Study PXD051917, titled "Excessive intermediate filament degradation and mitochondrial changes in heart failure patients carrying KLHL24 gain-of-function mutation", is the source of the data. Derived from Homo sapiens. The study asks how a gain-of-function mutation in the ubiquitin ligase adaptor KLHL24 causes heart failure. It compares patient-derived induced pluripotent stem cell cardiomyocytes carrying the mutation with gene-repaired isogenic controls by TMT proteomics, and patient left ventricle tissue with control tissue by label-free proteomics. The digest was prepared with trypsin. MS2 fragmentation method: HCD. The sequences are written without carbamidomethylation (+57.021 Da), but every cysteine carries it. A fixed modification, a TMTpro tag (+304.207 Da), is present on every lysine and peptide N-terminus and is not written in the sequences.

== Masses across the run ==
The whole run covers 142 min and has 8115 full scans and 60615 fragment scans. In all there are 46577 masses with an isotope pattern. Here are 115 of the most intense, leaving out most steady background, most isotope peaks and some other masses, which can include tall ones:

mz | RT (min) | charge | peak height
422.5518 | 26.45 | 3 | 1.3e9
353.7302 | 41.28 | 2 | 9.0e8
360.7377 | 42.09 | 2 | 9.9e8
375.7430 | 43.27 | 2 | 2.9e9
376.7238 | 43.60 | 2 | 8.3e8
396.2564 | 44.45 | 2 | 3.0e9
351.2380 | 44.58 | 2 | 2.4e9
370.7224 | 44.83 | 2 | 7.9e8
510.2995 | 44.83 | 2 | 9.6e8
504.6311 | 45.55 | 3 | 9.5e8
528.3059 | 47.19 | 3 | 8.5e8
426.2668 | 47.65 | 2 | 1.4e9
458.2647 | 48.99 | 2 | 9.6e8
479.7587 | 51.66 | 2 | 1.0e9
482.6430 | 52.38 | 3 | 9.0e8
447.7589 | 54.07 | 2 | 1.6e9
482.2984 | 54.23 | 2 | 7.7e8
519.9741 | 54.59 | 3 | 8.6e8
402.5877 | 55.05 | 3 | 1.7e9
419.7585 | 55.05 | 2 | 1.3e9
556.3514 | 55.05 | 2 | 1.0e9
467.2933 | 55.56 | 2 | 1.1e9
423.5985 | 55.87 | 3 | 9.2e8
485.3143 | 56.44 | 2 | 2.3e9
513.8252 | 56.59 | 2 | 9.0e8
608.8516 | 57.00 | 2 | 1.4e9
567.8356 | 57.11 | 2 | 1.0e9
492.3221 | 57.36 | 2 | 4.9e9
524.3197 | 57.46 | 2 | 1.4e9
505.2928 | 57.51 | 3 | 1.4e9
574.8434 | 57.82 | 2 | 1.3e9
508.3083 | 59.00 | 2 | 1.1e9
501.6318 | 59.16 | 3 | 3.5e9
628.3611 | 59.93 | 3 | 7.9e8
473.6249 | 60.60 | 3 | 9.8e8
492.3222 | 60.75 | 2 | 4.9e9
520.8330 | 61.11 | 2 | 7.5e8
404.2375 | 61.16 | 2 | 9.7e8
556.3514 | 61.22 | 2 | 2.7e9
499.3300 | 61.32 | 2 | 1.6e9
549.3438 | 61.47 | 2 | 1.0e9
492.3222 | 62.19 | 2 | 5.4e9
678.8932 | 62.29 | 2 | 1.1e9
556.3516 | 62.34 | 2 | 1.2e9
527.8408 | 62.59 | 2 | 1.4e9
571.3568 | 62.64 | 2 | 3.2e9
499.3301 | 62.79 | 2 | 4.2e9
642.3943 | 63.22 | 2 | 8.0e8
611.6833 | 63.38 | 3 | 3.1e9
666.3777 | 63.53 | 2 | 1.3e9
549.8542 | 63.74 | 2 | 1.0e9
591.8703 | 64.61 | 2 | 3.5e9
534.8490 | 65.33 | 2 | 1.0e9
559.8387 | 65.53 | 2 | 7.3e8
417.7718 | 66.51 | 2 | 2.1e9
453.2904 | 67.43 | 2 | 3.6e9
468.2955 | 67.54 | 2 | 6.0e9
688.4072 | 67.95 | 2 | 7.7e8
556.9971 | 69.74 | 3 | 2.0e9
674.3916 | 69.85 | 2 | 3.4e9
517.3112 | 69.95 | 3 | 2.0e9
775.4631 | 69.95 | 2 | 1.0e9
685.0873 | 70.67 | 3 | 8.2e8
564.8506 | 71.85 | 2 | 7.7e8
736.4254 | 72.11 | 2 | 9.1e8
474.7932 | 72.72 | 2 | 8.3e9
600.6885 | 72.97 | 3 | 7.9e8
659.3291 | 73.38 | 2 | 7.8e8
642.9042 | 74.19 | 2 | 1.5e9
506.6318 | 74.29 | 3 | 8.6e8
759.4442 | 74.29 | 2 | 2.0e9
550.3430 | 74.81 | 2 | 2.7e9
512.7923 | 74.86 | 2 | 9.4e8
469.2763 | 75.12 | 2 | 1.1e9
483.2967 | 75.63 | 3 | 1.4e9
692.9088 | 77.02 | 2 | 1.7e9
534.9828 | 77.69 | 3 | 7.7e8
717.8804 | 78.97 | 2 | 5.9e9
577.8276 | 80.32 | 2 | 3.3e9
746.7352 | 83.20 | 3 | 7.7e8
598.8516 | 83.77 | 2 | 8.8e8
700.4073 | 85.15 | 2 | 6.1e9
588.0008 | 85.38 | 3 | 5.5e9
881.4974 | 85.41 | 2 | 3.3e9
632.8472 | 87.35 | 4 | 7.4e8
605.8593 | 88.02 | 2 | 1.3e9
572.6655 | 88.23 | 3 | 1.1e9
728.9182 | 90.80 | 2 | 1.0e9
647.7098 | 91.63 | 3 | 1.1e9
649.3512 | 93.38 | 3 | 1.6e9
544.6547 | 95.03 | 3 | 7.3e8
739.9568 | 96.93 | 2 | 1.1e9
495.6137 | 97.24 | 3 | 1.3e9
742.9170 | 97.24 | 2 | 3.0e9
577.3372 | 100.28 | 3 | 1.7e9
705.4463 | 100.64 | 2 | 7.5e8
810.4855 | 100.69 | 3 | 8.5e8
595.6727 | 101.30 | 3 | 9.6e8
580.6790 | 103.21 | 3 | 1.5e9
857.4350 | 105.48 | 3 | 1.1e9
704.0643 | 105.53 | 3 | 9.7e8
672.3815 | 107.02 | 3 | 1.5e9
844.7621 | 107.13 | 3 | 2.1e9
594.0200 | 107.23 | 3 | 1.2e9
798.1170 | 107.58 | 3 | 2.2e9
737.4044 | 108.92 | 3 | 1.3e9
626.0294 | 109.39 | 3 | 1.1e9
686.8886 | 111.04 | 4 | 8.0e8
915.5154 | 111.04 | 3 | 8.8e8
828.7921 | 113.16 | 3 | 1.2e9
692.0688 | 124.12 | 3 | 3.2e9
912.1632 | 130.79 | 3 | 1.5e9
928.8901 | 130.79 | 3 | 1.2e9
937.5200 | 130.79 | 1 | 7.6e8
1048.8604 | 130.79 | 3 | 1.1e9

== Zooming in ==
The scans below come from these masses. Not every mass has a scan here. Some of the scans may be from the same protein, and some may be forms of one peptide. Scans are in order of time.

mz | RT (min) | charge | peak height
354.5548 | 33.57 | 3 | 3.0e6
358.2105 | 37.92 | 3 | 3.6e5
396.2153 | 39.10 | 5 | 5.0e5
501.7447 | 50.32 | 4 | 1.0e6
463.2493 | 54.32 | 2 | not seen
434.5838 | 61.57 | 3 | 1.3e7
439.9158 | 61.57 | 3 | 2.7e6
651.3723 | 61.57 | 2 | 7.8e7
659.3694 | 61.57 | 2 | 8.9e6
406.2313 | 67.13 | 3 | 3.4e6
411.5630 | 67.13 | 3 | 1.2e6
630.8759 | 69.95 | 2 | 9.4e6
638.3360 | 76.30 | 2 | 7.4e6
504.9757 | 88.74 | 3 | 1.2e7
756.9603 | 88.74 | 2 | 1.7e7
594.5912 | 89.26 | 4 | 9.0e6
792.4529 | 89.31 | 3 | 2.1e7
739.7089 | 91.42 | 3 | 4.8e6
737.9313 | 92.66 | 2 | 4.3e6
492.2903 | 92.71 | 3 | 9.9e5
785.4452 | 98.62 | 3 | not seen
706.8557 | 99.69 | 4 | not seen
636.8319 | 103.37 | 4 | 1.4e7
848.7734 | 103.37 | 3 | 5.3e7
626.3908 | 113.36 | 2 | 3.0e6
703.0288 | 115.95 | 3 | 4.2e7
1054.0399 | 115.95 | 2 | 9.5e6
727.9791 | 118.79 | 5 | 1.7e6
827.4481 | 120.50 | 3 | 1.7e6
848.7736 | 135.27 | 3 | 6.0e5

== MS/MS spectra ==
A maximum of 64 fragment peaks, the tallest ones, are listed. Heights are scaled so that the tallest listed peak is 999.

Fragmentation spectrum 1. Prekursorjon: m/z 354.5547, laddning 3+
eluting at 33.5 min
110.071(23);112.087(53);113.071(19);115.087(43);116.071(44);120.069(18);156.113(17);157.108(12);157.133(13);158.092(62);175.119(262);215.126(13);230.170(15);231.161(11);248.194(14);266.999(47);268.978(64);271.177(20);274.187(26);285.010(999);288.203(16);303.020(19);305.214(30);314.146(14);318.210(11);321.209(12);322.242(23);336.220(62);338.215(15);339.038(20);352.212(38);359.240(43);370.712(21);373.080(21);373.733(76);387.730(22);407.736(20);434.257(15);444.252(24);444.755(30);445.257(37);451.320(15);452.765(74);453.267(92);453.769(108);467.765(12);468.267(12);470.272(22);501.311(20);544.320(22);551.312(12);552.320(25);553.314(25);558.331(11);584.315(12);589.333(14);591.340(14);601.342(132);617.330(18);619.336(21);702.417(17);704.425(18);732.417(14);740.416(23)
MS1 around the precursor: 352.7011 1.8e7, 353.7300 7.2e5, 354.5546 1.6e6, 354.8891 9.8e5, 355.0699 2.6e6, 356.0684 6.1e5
Peak identities:
112.087  immonium R-NH3
157.108  y1-H2O+
158.092  y1-NH3+
175.119  y1+
231.161  b1++
271.177  y2-NH3+
288.203  y2+
305.214  tag ion
314.146  int. GGQA
352.212  b4++
359.240  y3+
387.730  b5++
470.272  y4-NH3+
501.311  b2-NH3+
544.320  y5+
558.331  b3-NH3+
584.315  y6-NH3+
601.342  y6+
Best candidate: RGGQALR, very strong, 99%

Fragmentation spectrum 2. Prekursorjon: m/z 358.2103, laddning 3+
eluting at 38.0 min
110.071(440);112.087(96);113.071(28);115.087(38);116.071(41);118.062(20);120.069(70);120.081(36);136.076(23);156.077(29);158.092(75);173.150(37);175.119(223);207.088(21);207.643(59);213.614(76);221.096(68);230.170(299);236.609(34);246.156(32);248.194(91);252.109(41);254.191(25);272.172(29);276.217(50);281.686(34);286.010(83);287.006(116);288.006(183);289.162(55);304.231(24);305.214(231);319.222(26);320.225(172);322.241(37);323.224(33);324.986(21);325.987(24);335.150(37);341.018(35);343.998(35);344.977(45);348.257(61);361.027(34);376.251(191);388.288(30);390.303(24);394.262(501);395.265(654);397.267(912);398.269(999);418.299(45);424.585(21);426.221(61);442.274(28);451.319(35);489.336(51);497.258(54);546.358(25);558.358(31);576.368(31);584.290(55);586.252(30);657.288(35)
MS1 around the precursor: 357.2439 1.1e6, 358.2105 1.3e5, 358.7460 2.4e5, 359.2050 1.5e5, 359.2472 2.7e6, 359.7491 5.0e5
Peak identities:
110.071  immonium H
112.087  immonium R-NH3
158.092  y1-NH3+
175.119  y1+
213.614  y3++
289.162  y2+
305.214  tag ion
348.257  a1+
376.251  b1+
426.221  y3+
489.336  b2+
497.258  y4+
558.358  b3-H2O+
576.368  b3+
584.290  y5+
Best candidate: ALSAHNR, very strong, 99%

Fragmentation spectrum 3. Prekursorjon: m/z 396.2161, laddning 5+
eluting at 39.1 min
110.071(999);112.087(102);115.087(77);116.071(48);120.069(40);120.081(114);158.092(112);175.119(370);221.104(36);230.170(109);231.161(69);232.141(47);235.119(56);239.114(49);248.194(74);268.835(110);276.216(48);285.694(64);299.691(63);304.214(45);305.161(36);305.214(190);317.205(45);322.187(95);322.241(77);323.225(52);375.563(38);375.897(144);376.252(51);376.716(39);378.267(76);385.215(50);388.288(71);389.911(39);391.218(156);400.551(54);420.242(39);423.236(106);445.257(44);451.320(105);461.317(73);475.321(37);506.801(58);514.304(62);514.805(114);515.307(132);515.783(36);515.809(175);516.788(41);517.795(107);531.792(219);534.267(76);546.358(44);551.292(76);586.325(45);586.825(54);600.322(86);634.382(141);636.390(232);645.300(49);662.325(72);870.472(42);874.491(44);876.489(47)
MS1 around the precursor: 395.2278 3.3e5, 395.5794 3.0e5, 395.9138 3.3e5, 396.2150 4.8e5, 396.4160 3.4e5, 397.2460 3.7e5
Peak identities:
110.071  immonium H
112.087  immonium R-NH3
120.081  immonium F
158.092  y1-NH3+
175.119  y1+
221.104  int. HT-H2O
231.161  b1++
235.119  int. HP
239.114  int. HT
299.691  b2++
305.161  y2-NH3+
305.214  tag ion
322.187  y2+
400.551  b7+++
423.236  y3+
461.317  b1+
531.792  b6++
534.267  y4-NH3+
551.292  y4+
600.322  b7++
662.325  y5-NH3+
Best candidate: RHPHTEHVQQTFR, very strong, 99%

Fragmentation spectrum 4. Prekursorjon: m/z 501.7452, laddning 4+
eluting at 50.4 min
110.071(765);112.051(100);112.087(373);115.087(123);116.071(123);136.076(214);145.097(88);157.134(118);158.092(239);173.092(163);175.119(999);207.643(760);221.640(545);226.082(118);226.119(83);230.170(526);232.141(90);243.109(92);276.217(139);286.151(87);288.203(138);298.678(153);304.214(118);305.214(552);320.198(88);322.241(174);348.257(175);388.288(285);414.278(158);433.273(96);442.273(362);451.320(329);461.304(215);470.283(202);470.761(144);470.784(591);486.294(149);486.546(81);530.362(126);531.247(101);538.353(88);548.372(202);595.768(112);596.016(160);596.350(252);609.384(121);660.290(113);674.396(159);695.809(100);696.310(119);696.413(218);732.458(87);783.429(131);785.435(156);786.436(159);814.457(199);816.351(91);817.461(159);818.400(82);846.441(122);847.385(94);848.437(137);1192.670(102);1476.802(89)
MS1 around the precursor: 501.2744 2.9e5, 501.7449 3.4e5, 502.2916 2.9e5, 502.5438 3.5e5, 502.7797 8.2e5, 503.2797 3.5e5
Peak identities:
110.071  immonium H
112.087  immonium R-NH3
158.092  y1-NH3+
175.119  y1+
221.640  b1++
298.678  b3-H2O++
305.214  tag ion
414.278  a1+
442.273  b1+
531.247  y8++
595.768  y9++
596.350  b3-H2O+
660.290  y10++
695.809  y11++
696.310  y11++ isotope
816.351  y6-NH3+
Best candidate: HATAEEVEEEERDR, strong, 90%

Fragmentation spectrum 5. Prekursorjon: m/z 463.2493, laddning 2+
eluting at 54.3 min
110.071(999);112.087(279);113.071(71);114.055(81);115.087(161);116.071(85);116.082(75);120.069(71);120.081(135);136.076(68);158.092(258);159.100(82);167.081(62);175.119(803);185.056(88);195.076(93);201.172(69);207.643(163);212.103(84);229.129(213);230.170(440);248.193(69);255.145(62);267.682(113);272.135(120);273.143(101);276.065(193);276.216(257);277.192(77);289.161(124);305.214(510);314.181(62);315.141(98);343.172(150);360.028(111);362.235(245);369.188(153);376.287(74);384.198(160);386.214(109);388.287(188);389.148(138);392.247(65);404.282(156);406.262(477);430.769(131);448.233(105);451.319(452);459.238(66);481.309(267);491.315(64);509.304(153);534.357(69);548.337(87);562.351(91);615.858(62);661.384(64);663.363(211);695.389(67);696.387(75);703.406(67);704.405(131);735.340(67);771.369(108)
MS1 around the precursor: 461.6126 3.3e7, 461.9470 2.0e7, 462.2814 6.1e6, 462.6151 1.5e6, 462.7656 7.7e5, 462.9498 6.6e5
Peak identities: none
Best candidate: no peptide assigned

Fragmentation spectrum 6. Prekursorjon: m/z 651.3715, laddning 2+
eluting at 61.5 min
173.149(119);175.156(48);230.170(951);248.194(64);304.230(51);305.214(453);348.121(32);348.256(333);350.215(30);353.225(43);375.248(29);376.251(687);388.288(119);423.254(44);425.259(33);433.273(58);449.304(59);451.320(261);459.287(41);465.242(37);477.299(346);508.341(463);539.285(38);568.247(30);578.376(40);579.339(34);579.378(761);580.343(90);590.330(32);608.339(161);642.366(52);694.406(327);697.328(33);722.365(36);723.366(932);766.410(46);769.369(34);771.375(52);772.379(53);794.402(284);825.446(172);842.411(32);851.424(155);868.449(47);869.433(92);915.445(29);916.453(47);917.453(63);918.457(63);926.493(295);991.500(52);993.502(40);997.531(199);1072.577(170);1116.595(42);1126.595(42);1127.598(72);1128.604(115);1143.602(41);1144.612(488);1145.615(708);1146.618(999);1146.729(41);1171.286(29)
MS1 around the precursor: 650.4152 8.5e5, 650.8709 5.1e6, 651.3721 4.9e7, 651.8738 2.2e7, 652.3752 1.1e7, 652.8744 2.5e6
Peak identities:
305.214  tag ion
348.121  int. TMD
348.256  a1+
376.251  b1+
449.304  a2+
451.320  y1+
459.287  b2-H2O+
477.299  b2+
508.341  y2+
579.378  y3+
580.343  a3+
590.330  b3-H2O+
608.339  b3+
642.366  p-H2O++
694.406  y4+
723.366  b4+
766.410  a5+
794.402  b5+
825.446  y5+
851.424  b6+
926.493  y6+
Best candidate: ATMDAGK, very strong, 99%

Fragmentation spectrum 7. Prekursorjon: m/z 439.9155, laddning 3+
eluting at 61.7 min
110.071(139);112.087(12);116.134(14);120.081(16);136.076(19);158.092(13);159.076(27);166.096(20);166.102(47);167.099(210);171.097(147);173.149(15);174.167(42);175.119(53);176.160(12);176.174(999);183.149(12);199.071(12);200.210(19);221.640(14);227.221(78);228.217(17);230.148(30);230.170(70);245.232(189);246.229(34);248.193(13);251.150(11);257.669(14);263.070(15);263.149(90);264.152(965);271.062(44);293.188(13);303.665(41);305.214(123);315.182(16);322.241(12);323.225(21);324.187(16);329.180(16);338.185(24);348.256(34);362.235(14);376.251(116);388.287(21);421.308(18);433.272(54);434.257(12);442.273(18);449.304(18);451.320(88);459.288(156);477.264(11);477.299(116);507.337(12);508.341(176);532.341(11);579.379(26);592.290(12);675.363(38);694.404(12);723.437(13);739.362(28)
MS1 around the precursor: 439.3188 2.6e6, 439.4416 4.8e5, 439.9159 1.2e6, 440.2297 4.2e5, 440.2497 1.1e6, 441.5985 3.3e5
Relative to scan 6, this peptide measures about 16.00 Da heavier. The peaks in common include scan 6's b1+, b2+, y1+, y2+, y3+ and y4+. Moved by the same mass: that scan's b4+ to 739.362.
Peak identities:
305.214  tag ion
348.256  a1+
376.251  b1+
449.304  a2+
451.320  y1+
459.288  b2-H2O+
477.299  b2+
508.341  y2+
579.379  y3+
675.363  b4-CH4SO+
694.404  y4+
739.362  b4+
Best candidate: ATM(+15.99)DAGK, very strong, 99%

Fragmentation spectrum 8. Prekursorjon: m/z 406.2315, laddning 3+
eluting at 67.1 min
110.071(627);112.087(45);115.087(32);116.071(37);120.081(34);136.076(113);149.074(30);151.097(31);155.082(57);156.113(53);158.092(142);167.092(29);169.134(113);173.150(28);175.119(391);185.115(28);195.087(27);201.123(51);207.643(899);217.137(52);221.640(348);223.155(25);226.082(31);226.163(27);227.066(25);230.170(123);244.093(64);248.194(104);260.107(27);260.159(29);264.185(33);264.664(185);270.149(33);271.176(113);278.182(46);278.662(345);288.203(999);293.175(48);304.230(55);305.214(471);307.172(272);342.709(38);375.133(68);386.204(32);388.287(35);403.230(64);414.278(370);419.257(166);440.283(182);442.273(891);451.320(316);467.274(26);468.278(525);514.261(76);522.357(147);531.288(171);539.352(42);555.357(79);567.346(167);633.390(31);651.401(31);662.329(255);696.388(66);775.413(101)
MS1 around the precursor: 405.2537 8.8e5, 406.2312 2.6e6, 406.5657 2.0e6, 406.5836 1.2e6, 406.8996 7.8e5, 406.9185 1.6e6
Peak identities:
110.071  immonium H
112.087  immonium R-NH3
158.092  y1-NH3+
175.119  y1+
221.640  b1++
244.093  int. QD
260.107  int. MQ
271.176  y2-NH3+
278.182  b2++
288.203  y2+
305.214  tag ion
375.133  int. MQD
386.204  y3-NH3+
403.230  y3+
414.278  a1+
442.273  b1+
514.261  y4-NH3+
531.288  y4+
555.357  b2+
662.329  y5+
775.413  y6+
Best candidate: HLMQDLR, very strong, 99%

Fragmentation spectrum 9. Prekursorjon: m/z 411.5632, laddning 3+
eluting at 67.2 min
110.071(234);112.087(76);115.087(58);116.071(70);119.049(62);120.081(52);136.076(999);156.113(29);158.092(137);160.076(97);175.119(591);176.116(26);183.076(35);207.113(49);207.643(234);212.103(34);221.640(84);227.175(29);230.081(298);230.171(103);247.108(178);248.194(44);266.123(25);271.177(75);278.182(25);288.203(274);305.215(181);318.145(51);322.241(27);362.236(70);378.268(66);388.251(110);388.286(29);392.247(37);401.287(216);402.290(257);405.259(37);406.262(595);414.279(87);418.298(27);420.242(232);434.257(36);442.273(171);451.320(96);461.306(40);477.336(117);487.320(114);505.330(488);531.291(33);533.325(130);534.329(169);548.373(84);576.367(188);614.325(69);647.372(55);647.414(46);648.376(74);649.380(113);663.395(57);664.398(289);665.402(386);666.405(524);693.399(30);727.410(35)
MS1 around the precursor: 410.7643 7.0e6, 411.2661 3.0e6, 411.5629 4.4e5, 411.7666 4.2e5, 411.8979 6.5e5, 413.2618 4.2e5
Compared with scan 8, the neutral mass is about 16.00 Da heavier. Recurring here: scan 8's b1+, b1++, b2++, y1+, y2+ and y4+.
Peak identities:
110.071  immonium H
112.087  immonium R-NH3
158.092  y1-NH3+
175.119  y1+
221.640  b1++
271.177  y2-NH3+
278.182  b2++
288.203  y2+
305.215  tag ion
414.279  a1+
442.273  b1+
531.291  y4+
614.325  y5-CH4SO+
727.410  y6-CH4SO+
Best candidate: HLM(+15.99)QDLR, very strong, 98%

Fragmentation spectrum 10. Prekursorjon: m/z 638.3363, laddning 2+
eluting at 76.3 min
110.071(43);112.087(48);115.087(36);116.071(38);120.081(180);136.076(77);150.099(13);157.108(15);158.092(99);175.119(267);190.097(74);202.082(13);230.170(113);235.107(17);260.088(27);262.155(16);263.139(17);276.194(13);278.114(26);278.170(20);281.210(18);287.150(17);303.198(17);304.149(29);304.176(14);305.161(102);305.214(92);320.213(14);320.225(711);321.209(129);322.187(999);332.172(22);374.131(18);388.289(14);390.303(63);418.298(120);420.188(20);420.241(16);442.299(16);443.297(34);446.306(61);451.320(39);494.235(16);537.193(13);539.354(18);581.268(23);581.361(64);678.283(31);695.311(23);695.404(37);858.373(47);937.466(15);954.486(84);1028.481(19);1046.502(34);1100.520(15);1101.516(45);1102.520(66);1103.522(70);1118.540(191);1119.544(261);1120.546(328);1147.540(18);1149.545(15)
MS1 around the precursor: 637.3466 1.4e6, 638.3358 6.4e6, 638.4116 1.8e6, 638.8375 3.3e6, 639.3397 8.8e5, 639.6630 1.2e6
Peak identities:
112.087  immonium R-NH3
120.081  immonium F
136.076  immonium Y
157.108  y1-H2O+
158.092  y1-NH3+
175.119  y1+
202.082  int. NS
260.088  int. SGD
278.114  int. YN
304.176  y2-H2O+
305.161  y2-NH3+
305.214  tag ion
322.187  y2+
374.131  int. NSGD
390.303  a1+
418.298  b1+
420.188  y3-NH3+
494.235  y4+
581.268  y5+
581.361  b2+
678.283  y6-NH3+
695.311  y6+
695.404  b3+
858.373  y7+
937.466  b6-NH3+
954.486  b6+
Best candidate: LYNSGDFR, very strong, 99%

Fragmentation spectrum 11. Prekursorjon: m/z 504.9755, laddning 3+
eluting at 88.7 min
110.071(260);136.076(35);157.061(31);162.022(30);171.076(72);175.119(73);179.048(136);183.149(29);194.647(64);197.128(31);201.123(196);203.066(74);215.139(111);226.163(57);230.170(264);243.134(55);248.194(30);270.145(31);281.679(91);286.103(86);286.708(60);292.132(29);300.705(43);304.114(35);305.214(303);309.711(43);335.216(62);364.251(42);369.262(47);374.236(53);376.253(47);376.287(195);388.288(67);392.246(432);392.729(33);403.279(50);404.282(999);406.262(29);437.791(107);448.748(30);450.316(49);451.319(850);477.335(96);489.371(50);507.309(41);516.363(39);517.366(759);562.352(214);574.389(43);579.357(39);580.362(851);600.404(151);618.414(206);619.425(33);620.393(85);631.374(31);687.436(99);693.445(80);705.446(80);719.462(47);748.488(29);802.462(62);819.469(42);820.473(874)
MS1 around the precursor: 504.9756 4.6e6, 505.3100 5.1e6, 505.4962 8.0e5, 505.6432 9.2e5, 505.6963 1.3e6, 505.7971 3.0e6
Peak identities:
197.128  int. LT-H2O
203.066  int. SD
215.139  int. LT
226.163  y1++
243.134  int. IE
281.679  y2-H2O++
286.103  int. TSD-H2O
304.114  int. TSD
305.214  tag ion
376.287  a1+
404.282  b1+
451.319  y1+
489.371  a2+
517.366  b2+
562.352  y2-H2O+
580.362  y2+
600.404  b3-H2O+
618.414  b3+
687.436  b4-H2O+
693.445  y3+
705.446  b4+
802.462  b5-H2O+
820.473  b5+
Best candidate: VLTSDIEK, very strong, 99%

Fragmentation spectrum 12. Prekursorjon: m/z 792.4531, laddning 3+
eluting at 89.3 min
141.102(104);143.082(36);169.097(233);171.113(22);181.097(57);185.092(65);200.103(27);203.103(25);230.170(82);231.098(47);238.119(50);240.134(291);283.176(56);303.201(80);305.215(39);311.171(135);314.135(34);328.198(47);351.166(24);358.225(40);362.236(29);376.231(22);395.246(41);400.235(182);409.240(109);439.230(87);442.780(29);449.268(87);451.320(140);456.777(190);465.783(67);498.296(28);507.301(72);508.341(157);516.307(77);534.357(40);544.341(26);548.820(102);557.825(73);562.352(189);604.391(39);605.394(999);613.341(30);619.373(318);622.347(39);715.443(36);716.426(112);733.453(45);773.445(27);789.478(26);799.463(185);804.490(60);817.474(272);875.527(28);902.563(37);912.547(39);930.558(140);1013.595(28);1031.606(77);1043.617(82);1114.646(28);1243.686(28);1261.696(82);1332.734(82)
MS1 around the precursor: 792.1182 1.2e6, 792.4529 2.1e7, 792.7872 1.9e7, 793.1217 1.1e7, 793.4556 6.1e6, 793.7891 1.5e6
Peak identities:
141.102  int. AP-CO
143.082  int. AA
169.097  int. AP
171.113  int. LG
185.092  int. TT-H2O
200.103  int. AQ
203.103  int. TT
231.098  int. TE
240.134  int. APA
303.201  y3++
305.215  tag ion
311.171  int. APAA
362.236  b1+
439.230  int. PAAAQ
449.268  b2+
451.320  y1+
508.341  y2+
534.357  a3+
544.341  b3-H2O+
557.825  y9++
562.352  b3+
605.394  y3+
613.341  y10-H2O++
619.373  b4+
622.347  y10++
715.443  y4-H2O+
716.426  b5+
733.453  y4+
789.478  a6+
799.463  b6-H2O+
804.490  y5+
817.474  b6+
875.527  y6+
902.563  a7+
912.547  b7-H2O+
930.558  b7+
1013.595  b8-H2O+
1031.606  b8+
1043.617  y8+
1114.646  y9+
1243.686  y10+
1261.696  b10+
1332.734  b11+
Best candidate: GSLGPTLTTEAPAAAQPGK, very strong, 99%

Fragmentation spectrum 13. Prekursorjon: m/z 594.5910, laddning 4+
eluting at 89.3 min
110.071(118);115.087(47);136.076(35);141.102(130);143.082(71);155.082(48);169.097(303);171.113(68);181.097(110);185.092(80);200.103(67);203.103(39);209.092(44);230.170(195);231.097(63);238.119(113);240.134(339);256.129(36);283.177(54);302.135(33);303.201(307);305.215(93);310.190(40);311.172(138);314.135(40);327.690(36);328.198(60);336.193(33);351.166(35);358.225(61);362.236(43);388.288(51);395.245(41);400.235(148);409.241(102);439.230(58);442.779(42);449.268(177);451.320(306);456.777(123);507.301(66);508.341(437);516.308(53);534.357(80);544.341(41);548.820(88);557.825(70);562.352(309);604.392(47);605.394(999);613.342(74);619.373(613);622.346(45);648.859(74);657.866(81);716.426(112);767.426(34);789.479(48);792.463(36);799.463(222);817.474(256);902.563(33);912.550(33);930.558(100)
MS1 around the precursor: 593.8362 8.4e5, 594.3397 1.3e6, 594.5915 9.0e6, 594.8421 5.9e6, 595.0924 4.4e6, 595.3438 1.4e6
Same neutral mass as scan 12, in a different charge state and at about the same time. The peaks in common include scan 12's b6+, b7+, y1+, y2+, y3+, y3++, y9++ and y10++.
Peak identities:
115.087  int. AA-CO
141.102  int. AP-CO
143.082  int. AA
155.082  int. GP
169.097  int. AP
171.113  int. LG
185.092  int. TT-H2O
200.103  int. AQ
203.103  int. TT
231.097  int. TE
238.119  int. GPT-H2O
240.134  int. APA
256.129  int. GPT
302.135  int. TEA
303.201  y3++
305.215  tag ion
311.172  int. APAA
362.236  b1+
439.230  int. PAAAQ
449.268  b2+
451.320  y1+
508.341  y2+
534.357  a3+
544.341  b3-H2O+
557.825  y9++
562.352  b3+
605.394  y3+
613.342  y10-H2O++
619.373  b4+
622.346  y10++
716.426  b5+
789.479  a6+
799.463  b6-H2O+
817.474  b6+
902.563  a7+
912.550  b7-H2O+
930.558  b7+
Best candidate: GSLGPTLTTEAPAAAQPGK, very strong, 99%

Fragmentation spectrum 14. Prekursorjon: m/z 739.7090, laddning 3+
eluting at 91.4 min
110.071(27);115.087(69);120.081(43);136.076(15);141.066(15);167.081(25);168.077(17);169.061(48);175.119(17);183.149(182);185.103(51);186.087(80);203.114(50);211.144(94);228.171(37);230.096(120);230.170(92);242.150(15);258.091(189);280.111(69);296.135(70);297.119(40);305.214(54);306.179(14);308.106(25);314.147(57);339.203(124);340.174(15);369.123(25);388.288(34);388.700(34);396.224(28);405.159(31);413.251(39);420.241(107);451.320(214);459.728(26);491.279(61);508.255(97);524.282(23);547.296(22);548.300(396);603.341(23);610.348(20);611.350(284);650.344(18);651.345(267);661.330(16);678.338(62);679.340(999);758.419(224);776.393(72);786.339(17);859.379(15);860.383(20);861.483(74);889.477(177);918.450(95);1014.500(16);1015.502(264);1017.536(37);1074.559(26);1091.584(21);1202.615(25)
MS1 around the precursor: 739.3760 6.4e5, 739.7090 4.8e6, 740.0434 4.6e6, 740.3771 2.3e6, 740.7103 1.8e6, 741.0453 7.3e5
Peak identities:
120.081  immonium F
183.149  int. PI-CO
186.087  int. QG
211.144  int. PI
230.096  int. PC-CO
242.150  int. IQ
258.091  int. PC
280.111  int. CF-CO
305.214  tag ion
306.179  y2++
308.106  int. CF
314.147  int. QGQ
339.203  int. PIQ
396.224  int. PIQG
405.159  int. PCF
420.241  b1+
451.320  y1+
459.728  y4++
491.279  b2+
508.255  y5++
524.282  int. PIQGQ
548.300  b3+
611.350  y2+
651.345  a4+
661.330  b4-H2O+
679.340  b4+
758.419  y3+
776.393  b5+
861.483  a6+
889.477  b6+
918.450  y4+
1015.502  y5+
1017.536  b7+
1074.559  b8+
1202.615  b9+
Best candidate: DAGMPIQGQPCFCK, very strong, 99%

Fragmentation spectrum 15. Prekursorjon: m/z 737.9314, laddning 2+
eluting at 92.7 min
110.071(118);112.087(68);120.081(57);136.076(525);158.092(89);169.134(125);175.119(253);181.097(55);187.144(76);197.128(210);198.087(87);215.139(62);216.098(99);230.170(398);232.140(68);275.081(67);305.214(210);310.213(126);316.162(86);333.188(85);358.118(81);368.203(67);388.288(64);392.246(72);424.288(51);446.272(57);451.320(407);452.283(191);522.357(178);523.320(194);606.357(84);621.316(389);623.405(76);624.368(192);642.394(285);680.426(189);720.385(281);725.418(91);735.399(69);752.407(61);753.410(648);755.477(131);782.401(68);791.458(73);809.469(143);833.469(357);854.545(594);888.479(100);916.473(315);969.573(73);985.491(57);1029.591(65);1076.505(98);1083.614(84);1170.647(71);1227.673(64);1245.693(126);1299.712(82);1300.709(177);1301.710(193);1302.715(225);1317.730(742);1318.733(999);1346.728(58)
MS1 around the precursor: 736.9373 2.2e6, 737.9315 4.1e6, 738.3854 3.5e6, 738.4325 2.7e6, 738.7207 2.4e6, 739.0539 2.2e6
Peak identities:
112.087  immonium R-NH3
158.092  y1-NH3+
175.119  y1+
232.140  y2+
305.214  tag ion
310.213  int. VLP
316.162  y3-NH3+
333.188  y3+
392.246  b1+
446.272  y4+
621.316  b3+
642.394  y6+
720.385  b4+
755.477  y7+
833.469  b5+
854.545  y8+
969.573  y9+
1029.591  b7+
1083.614  y10+
Best candidate: SNDVLPVITGR, very strong, 99%
Probably co-isolated: FATEYCNTIEGTAK/3 at m/z 738.39, with y1+ 451.320, y2+ 522.357, b2+ 523.320, y3+ 623.405, b3+ 624.368, y4+ 680.426, b4+ 753.410, y5+ 809.469, b5+ 916.473, b6+ 1076.505

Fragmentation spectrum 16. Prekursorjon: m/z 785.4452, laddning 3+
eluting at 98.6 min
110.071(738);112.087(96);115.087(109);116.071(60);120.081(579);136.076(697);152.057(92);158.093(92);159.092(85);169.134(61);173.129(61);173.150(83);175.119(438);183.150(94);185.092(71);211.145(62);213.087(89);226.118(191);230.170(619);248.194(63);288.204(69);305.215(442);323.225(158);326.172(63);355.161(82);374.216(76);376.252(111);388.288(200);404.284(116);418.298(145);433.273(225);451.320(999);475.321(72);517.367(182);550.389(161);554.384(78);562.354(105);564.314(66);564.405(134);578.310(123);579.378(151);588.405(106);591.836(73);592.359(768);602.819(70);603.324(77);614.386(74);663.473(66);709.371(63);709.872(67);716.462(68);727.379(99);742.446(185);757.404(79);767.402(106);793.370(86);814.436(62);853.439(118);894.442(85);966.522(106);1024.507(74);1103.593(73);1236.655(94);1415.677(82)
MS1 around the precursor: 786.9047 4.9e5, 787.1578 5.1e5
Peak identities:
136.076  immonium Y
305.215  tag ion
355.161  int. PQE
404.284  b1+
451.320  y1+
517.367  b2+
550.389  y2+
588.405  b3+
663.473  y3+
716.462  b4+
1236.655  b9+
Best candidate: VLAQNAGYDPQETLVK, very strong, 99%

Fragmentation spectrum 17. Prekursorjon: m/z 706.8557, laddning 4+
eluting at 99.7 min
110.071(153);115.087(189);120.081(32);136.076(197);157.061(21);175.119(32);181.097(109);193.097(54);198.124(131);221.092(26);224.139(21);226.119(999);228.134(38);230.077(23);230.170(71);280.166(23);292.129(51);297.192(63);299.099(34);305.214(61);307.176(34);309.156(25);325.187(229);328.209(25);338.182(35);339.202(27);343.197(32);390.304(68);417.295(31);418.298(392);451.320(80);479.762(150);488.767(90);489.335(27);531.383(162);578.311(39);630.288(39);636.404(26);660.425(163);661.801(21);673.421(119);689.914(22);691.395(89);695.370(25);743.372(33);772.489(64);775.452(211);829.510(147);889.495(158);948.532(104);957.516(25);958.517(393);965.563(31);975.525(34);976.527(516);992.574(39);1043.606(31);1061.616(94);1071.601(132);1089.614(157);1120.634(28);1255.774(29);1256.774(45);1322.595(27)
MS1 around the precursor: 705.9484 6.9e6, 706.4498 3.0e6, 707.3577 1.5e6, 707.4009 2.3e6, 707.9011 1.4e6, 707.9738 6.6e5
Peak identities:
110.071  immonium H
120.081  immonium F
136.076  immonium Y
175.119  y1+
305.214  tag ion
338.182  y2+
390.304  a1+
418.298  b1+
489.335  b2+
630.288  y4+
636.404  b3+
661.801  y10++
695.370  b10++
743.372  y5+
965.563  b6+
1322.595  y10+
Best candidate: LAFTLDHETGLPQGCHIYEYR, very strong, 99%

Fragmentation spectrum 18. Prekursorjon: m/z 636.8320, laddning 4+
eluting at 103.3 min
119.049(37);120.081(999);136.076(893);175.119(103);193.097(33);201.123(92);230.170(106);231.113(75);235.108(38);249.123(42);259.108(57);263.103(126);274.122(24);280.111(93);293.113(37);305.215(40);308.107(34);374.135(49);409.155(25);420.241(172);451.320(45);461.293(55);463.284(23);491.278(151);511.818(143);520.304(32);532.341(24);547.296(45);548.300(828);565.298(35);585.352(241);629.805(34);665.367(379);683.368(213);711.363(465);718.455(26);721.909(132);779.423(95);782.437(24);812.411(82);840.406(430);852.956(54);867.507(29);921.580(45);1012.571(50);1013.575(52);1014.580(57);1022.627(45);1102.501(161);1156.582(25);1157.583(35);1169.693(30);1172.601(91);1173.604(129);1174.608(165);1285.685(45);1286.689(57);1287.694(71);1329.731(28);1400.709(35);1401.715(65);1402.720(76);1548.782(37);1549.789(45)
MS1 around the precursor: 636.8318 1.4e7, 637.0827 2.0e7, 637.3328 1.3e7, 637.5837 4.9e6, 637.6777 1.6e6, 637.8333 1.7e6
Peak identities:
120.081  immonium F
136.076  immonium Y
175.119  y1+
231.113  int. FT-H2O
235.108  int. FD-CO
249.123  int. FT
263.103  int. FD
274.122  int. IC
280.111  int. CF-CO
293.113  int. YE
305.215  tag ion
308.107  int. CF
409.155  int. CFT
420.241  b1+
461.293  y5++
463.284  a2+
491.278  b2+
511.818  y6++
520.304  a3+
548.300  b3+
585.352  y7++
665.367  y8++
683.368  a4+
711.363  b4+
718.455  y3-NH3+
721.909  y9++
779.423  y10++
812.411  a5+
840.406  b5+
852.956  y11++
921.580  y5+
1022.627  y6+
1102.501  b7+
1169.693  y7+
1329.731  y8+
Best candidate: DAGYEFDICFTSVQKR, very strong, 99%

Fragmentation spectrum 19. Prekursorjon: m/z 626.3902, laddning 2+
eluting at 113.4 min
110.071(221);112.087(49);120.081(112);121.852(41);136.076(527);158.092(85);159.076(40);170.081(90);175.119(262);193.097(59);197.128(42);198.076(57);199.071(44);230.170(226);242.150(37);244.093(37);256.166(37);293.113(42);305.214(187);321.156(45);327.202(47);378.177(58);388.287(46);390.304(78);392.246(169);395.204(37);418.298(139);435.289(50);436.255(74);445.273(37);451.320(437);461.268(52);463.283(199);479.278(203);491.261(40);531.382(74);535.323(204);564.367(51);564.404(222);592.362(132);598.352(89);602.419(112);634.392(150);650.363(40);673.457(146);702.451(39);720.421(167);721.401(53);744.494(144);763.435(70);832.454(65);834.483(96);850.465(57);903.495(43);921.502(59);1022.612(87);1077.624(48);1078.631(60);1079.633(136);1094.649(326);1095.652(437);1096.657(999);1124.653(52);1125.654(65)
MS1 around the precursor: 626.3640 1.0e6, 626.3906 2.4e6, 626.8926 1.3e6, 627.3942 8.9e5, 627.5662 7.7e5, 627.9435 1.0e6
Peak identities:
112.087  immonium R-NH3
136.076  immonium Y
158.092  y1-NH3+
175.119  y1+
242.150  int. ALG
256.166  int. LAA
305.214  tag ion
321.156  y2-NH3+
327.202  int. LAAA
378.177  y3-NH3+
390.304  a1+
395.204  y3+
418.298  b1+
491.261  y4-NH3+
531.382  b2+
602.419  b3+
650.363  y6+
673.457  b4+
721.401  y7+
744.494  b5+
834.483  y8+
Best candidate: LLAAALGYR, very strong, 99%

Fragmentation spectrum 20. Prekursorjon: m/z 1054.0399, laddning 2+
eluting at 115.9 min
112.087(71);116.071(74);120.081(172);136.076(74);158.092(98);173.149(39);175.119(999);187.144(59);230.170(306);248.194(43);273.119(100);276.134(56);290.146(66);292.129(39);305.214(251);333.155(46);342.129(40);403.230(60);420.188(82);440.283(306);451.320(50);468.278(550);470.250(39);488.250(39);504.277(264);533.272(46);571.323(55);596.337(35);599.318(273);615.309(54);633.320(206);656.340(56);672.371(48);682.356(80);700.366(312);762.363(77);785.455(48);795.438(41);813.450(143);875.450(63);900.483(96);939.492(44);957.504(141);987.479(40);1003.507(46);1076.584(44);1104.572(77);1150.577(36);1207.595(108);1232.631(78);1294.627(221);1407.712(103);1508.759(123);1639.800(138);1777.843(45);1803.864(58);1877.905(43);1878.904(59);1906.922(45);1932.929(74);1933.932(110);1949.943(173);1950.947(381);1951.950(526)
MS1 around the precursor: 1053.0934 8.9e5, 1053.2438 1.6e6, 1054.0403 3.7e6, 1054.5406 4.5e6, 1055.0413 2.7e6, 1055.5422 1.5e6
Peak identities:
112.087  immonium R-NH3
120.081  immonium F
136.076  immonium Y
158.092  y1-NH3+
175.119  y1+
273.119  y2-NH3+
276.134  int. FQ
290.146  y2+
292.129  int. SGF
305.214  tag ion
333.155  int. GFQ
403.230  y3+
420.188  int. SGFQ
440.283  a1+
468.278  b1+
504.277  y4+
571.323  a2+
599.318  b2+
615.309  y5-H2O+
633.320  y5+
672.371  a3+
682.356  b3-H2O+
700.366  b3+
762.363  y6+
785.455  a4+
795.438  b4-H2O+
813.450  b4+
875.450  y7+
900.483  b5+
939.492  b6-H2O+
957.504  b6+
1003.507  y8+
1076.584  a7+
1104.572  b7+
1150.577  y9+
1207.595  y10+
1232.631  b8+
1294.627  y11+
1407.712  y12+
1508.759  y13+
1639.800  y14+
Best candidate: YMTISGFQIEETIDR, very strong, 99%

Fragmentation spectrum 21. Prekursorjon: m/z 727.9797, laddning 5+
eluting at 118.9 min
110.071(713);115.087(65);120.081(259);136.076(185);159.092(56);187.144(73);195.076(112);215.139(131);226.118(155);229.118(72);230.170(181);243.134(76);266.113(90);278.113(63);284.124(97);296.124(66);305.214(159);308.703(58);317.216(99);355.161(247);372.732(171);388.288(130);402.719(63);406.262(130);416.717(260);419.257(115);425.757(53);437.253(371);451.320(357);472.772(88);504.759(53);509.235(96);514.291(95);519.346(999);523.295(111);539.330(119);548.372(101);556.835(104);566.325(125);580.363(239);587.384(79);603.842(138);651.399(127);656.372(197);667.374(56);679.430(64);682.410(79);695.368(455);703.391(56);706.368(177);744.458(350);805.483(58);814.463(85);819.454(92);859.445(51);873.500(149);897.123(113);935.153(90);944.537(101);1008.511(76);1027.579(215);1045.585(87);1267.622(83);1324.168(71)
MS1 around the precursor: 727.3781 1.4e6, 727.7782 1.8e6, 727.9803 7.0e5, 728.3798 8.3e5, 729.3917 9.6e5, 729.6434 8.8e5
Peak identities:
110.071  immonium H
120.081  immonium F
136.076  immonium Y
305.214  tag ion
416.717  b4++
419.257  b1+
425.757  y4++
451.320  y1+
566.325  b2+
580.363  y2+
603.842  y7++
667.374  a3+
695.368  b3+
897.123  y19+++
Best candidate: NFEHLNSDFDRYLLLMDLQDRNEK picked at isotope +2, strong, 90%

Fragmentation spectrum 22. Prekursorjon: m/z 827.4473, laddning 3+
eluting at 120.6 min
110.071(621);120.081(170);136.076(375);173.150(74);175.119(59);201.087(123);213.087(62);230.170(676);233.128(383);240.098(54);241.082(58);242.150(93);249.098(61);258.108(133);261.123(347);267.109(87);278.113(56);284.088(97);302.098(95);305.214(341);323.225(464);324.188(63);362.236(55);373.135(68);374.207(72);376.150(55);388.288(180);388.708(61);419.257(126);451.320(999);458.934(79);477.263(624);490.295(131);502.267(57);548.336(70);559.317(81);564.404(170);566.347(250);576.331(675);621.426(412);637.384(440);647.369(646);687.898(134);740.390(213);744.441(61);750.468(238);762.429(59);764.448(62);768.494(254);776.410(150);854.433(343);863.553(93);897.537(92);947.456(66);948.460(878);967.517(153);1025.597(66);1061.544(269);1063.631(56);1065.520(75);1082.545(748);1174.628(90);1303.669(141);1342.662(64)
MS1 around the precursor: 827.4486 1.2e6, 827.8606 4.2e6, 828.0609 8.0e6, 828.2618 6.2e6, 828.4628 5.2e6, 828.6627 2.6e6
Peak identities:
120.081  immonium F
136.076  immonium Y
305.214  tag ion
374.207  int. PYI
376.150  int. DPY
419.257  b1+
451.320  y1+
490.295  b2+
502.267  int. PYIQ
559.317  b3-H2O+
564.404  y2+
621.426  y3+
740.390  b4+
768.494  y4+
854.433  b5+
897.537  y5+
967.517  b6+
1025.597  y6+
1065.520  b7-NH3+
1082.545  b7+
1342.662  b9+
Best candidate: NASYNLDPYIQEFGIK, very strong, 99%

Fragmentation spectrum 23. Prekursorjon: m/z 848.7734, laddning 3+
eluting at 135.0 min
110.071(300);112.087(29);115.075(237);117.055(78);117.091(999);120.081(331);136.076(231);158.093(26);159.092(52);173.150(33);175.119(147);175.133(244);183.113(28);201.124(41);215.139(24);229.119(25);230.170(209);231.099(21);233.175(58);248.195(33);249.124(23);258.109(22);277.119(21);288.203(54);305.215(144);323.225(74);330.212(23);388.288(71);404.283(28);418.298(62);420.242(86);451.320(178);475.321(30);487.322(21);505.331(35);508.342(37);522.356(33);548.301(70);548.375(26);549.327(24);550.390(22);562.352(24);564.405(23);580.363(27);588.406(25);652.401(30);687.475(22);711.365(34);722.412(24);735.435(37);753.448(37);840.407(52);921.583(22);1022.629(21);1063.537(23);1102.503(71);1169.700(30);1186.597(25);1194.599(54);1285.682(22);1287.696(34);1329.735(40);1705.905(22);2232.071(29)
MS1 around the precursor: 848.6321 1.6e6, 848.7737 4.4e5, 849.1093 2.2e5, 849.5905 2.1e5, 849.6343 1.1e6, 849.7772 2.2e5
The same neutral mass as scan 18, in a different charge state, but 32 min later. The peaks in common include scan 18's b4+, b5+, b7+, y1+, y5+, y6+, y7+ and y8+.
Peak identities:
112.087  immonium R-NH3
120.081  immonium F
136.076  immonium Y
158.093  y1-NH3+
175.119  y1+
305.215  tag ion
420.242  b1+
548.301  b3+
711.365  b4+
840.407  b5+
921.583  y5+
1022.629  y6+
1102.503  b7+
1169.700  y7+
1329.735  y8+
Best candidate: DAGYEFDICFTSVQKR, very strong, 99%

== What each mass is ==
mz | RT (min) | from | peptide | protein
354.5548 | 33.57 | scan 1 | RGGQALR | PGAM1 (or a close relative)
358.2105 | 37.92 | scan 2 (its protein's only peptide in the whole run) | ALSAHNR | TADA3 (rests on one peptide)
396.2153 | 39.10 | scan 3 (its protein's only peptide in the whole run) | RHPHTEHVQQTFR | HSPB7 (rests on one peptide)
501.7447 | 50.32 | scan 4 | HATAEEVEEEERDR | BRIX1
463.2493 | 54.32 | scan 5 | unlabelled | -
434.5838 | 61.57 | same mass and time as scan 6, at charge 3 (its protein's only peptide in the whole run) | ATMDAGK | AK2 (rests on one peptide)
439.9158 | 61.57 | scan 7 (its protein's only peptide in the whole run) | ATM(+15.99)DAGK | AK2 (rests on one peptide)
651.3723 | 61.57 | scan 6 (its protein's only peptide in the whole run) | ATMDAGK | AK2 (rests on one peptide)
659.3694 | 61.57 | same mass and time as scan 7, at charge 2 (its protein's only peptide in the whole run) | ATM(+15.99)DAGK | AK2 (rests on one peptide)
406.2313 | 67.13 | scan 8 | HLMQDLR | BRIX1
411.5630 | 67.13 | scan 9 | HLM(+15.99)QDLR | BRIX1
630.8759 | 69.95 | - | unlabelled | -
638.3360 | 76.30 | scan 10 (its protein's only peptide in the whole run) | LYNSGDFR | P3H4 (rests on one peptide)
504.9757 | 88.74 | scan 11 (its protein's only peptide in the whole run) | VLTSDIEK | ME1 (rests on one peptide)
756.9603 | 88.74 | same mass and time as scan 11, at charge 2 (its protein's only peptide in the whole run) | VLTSDIEK | ME1 (rests on one peptide)
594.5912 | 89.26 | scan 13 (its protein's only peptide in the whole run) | GSLGPTLTTEAPAAAQPGK | MYLK3 (rests on one peptide)
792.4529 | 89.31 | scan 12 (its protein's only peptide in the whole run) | GSLGPTLTTEAPAAAQPGK | MYLK3 (rests on one peptide)
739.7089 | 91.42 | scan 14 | DAGMPIQGQPCFCK | AGO1 (or a close relative)
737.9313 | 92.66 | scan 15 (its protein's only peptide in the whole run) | SNDVLPVITGR | INPP4B (rests on one peptide)
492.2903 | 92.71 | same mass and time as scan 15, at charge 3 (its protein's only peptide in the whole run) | SNDVLPVITGR | INPP4B (rests on one peptide)
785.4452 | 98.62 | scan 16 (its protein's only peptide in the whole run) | VLAQNAGYDPQETLVK | CCT6B (rests on one peptide)
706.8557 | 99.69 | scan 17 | LAFTLDHETGLPQGCHIYEYR | DIS3L2
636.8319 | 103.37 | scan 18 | DAGYEFDICFTSVQKR | PGAM1
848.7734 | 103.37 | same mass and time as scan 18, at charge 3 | DAGYEFDICFTSVQKR | PGAM1
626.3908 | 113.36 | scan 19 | LLAAALGYR | DIS3L2
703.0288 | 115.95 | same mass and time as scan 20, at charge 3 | YMTISGFQIEETIDR | ANXA5
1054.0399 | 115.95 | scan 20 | YMTISGFQIEETIDR | ANXA5
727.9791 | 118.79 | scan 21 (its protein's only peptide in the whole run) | NFEHLNSDFDRYLLLMDLQDRNEK picked at isotope +2 | ME1 (rests on one peptide)
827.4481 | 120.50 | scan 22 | NASYNLDPYIQEFGIK | AGO1
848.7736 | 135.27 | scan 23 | DAGYEFDICFTSVQKR | PGAM1

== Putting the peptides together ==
- Scans 1, 18 and 23: 2 peptides of Phosphoglycerate mutase 1 (PGAM1, P18669). These scans cover residues 40-62 of its 254 residues. 1 of the peptides could also come from a close relative.
- Scans 4, 8 and 9: 2 peptides of Ribosome biogenesis protein BRX1 homolog (BRIX1, Q8TDN6). These scans cover residues 33-46 and 76-82 of its 353 residues.
- Scans 11 and 21: 2 peptides of NADP-dependent malic enzyme (ME1, P48163). These scans cover residues 61-84 and 89-96 of its 572 residues.
- Scans 14 and 22: 2 peptides of Protein argonaute-1 (AGO1, Q9UL18). These scans cover residues 383-398 and 478-491 of its 857 residues. 1 of the peptides could also come from a close relative.
- Scans 17 and 19: 2 peptides of DIS3-like exonuclease 2 (DIS3L2, Q8IYB7). These scans cover residues 556-576 and 714-722 of its 885 residues.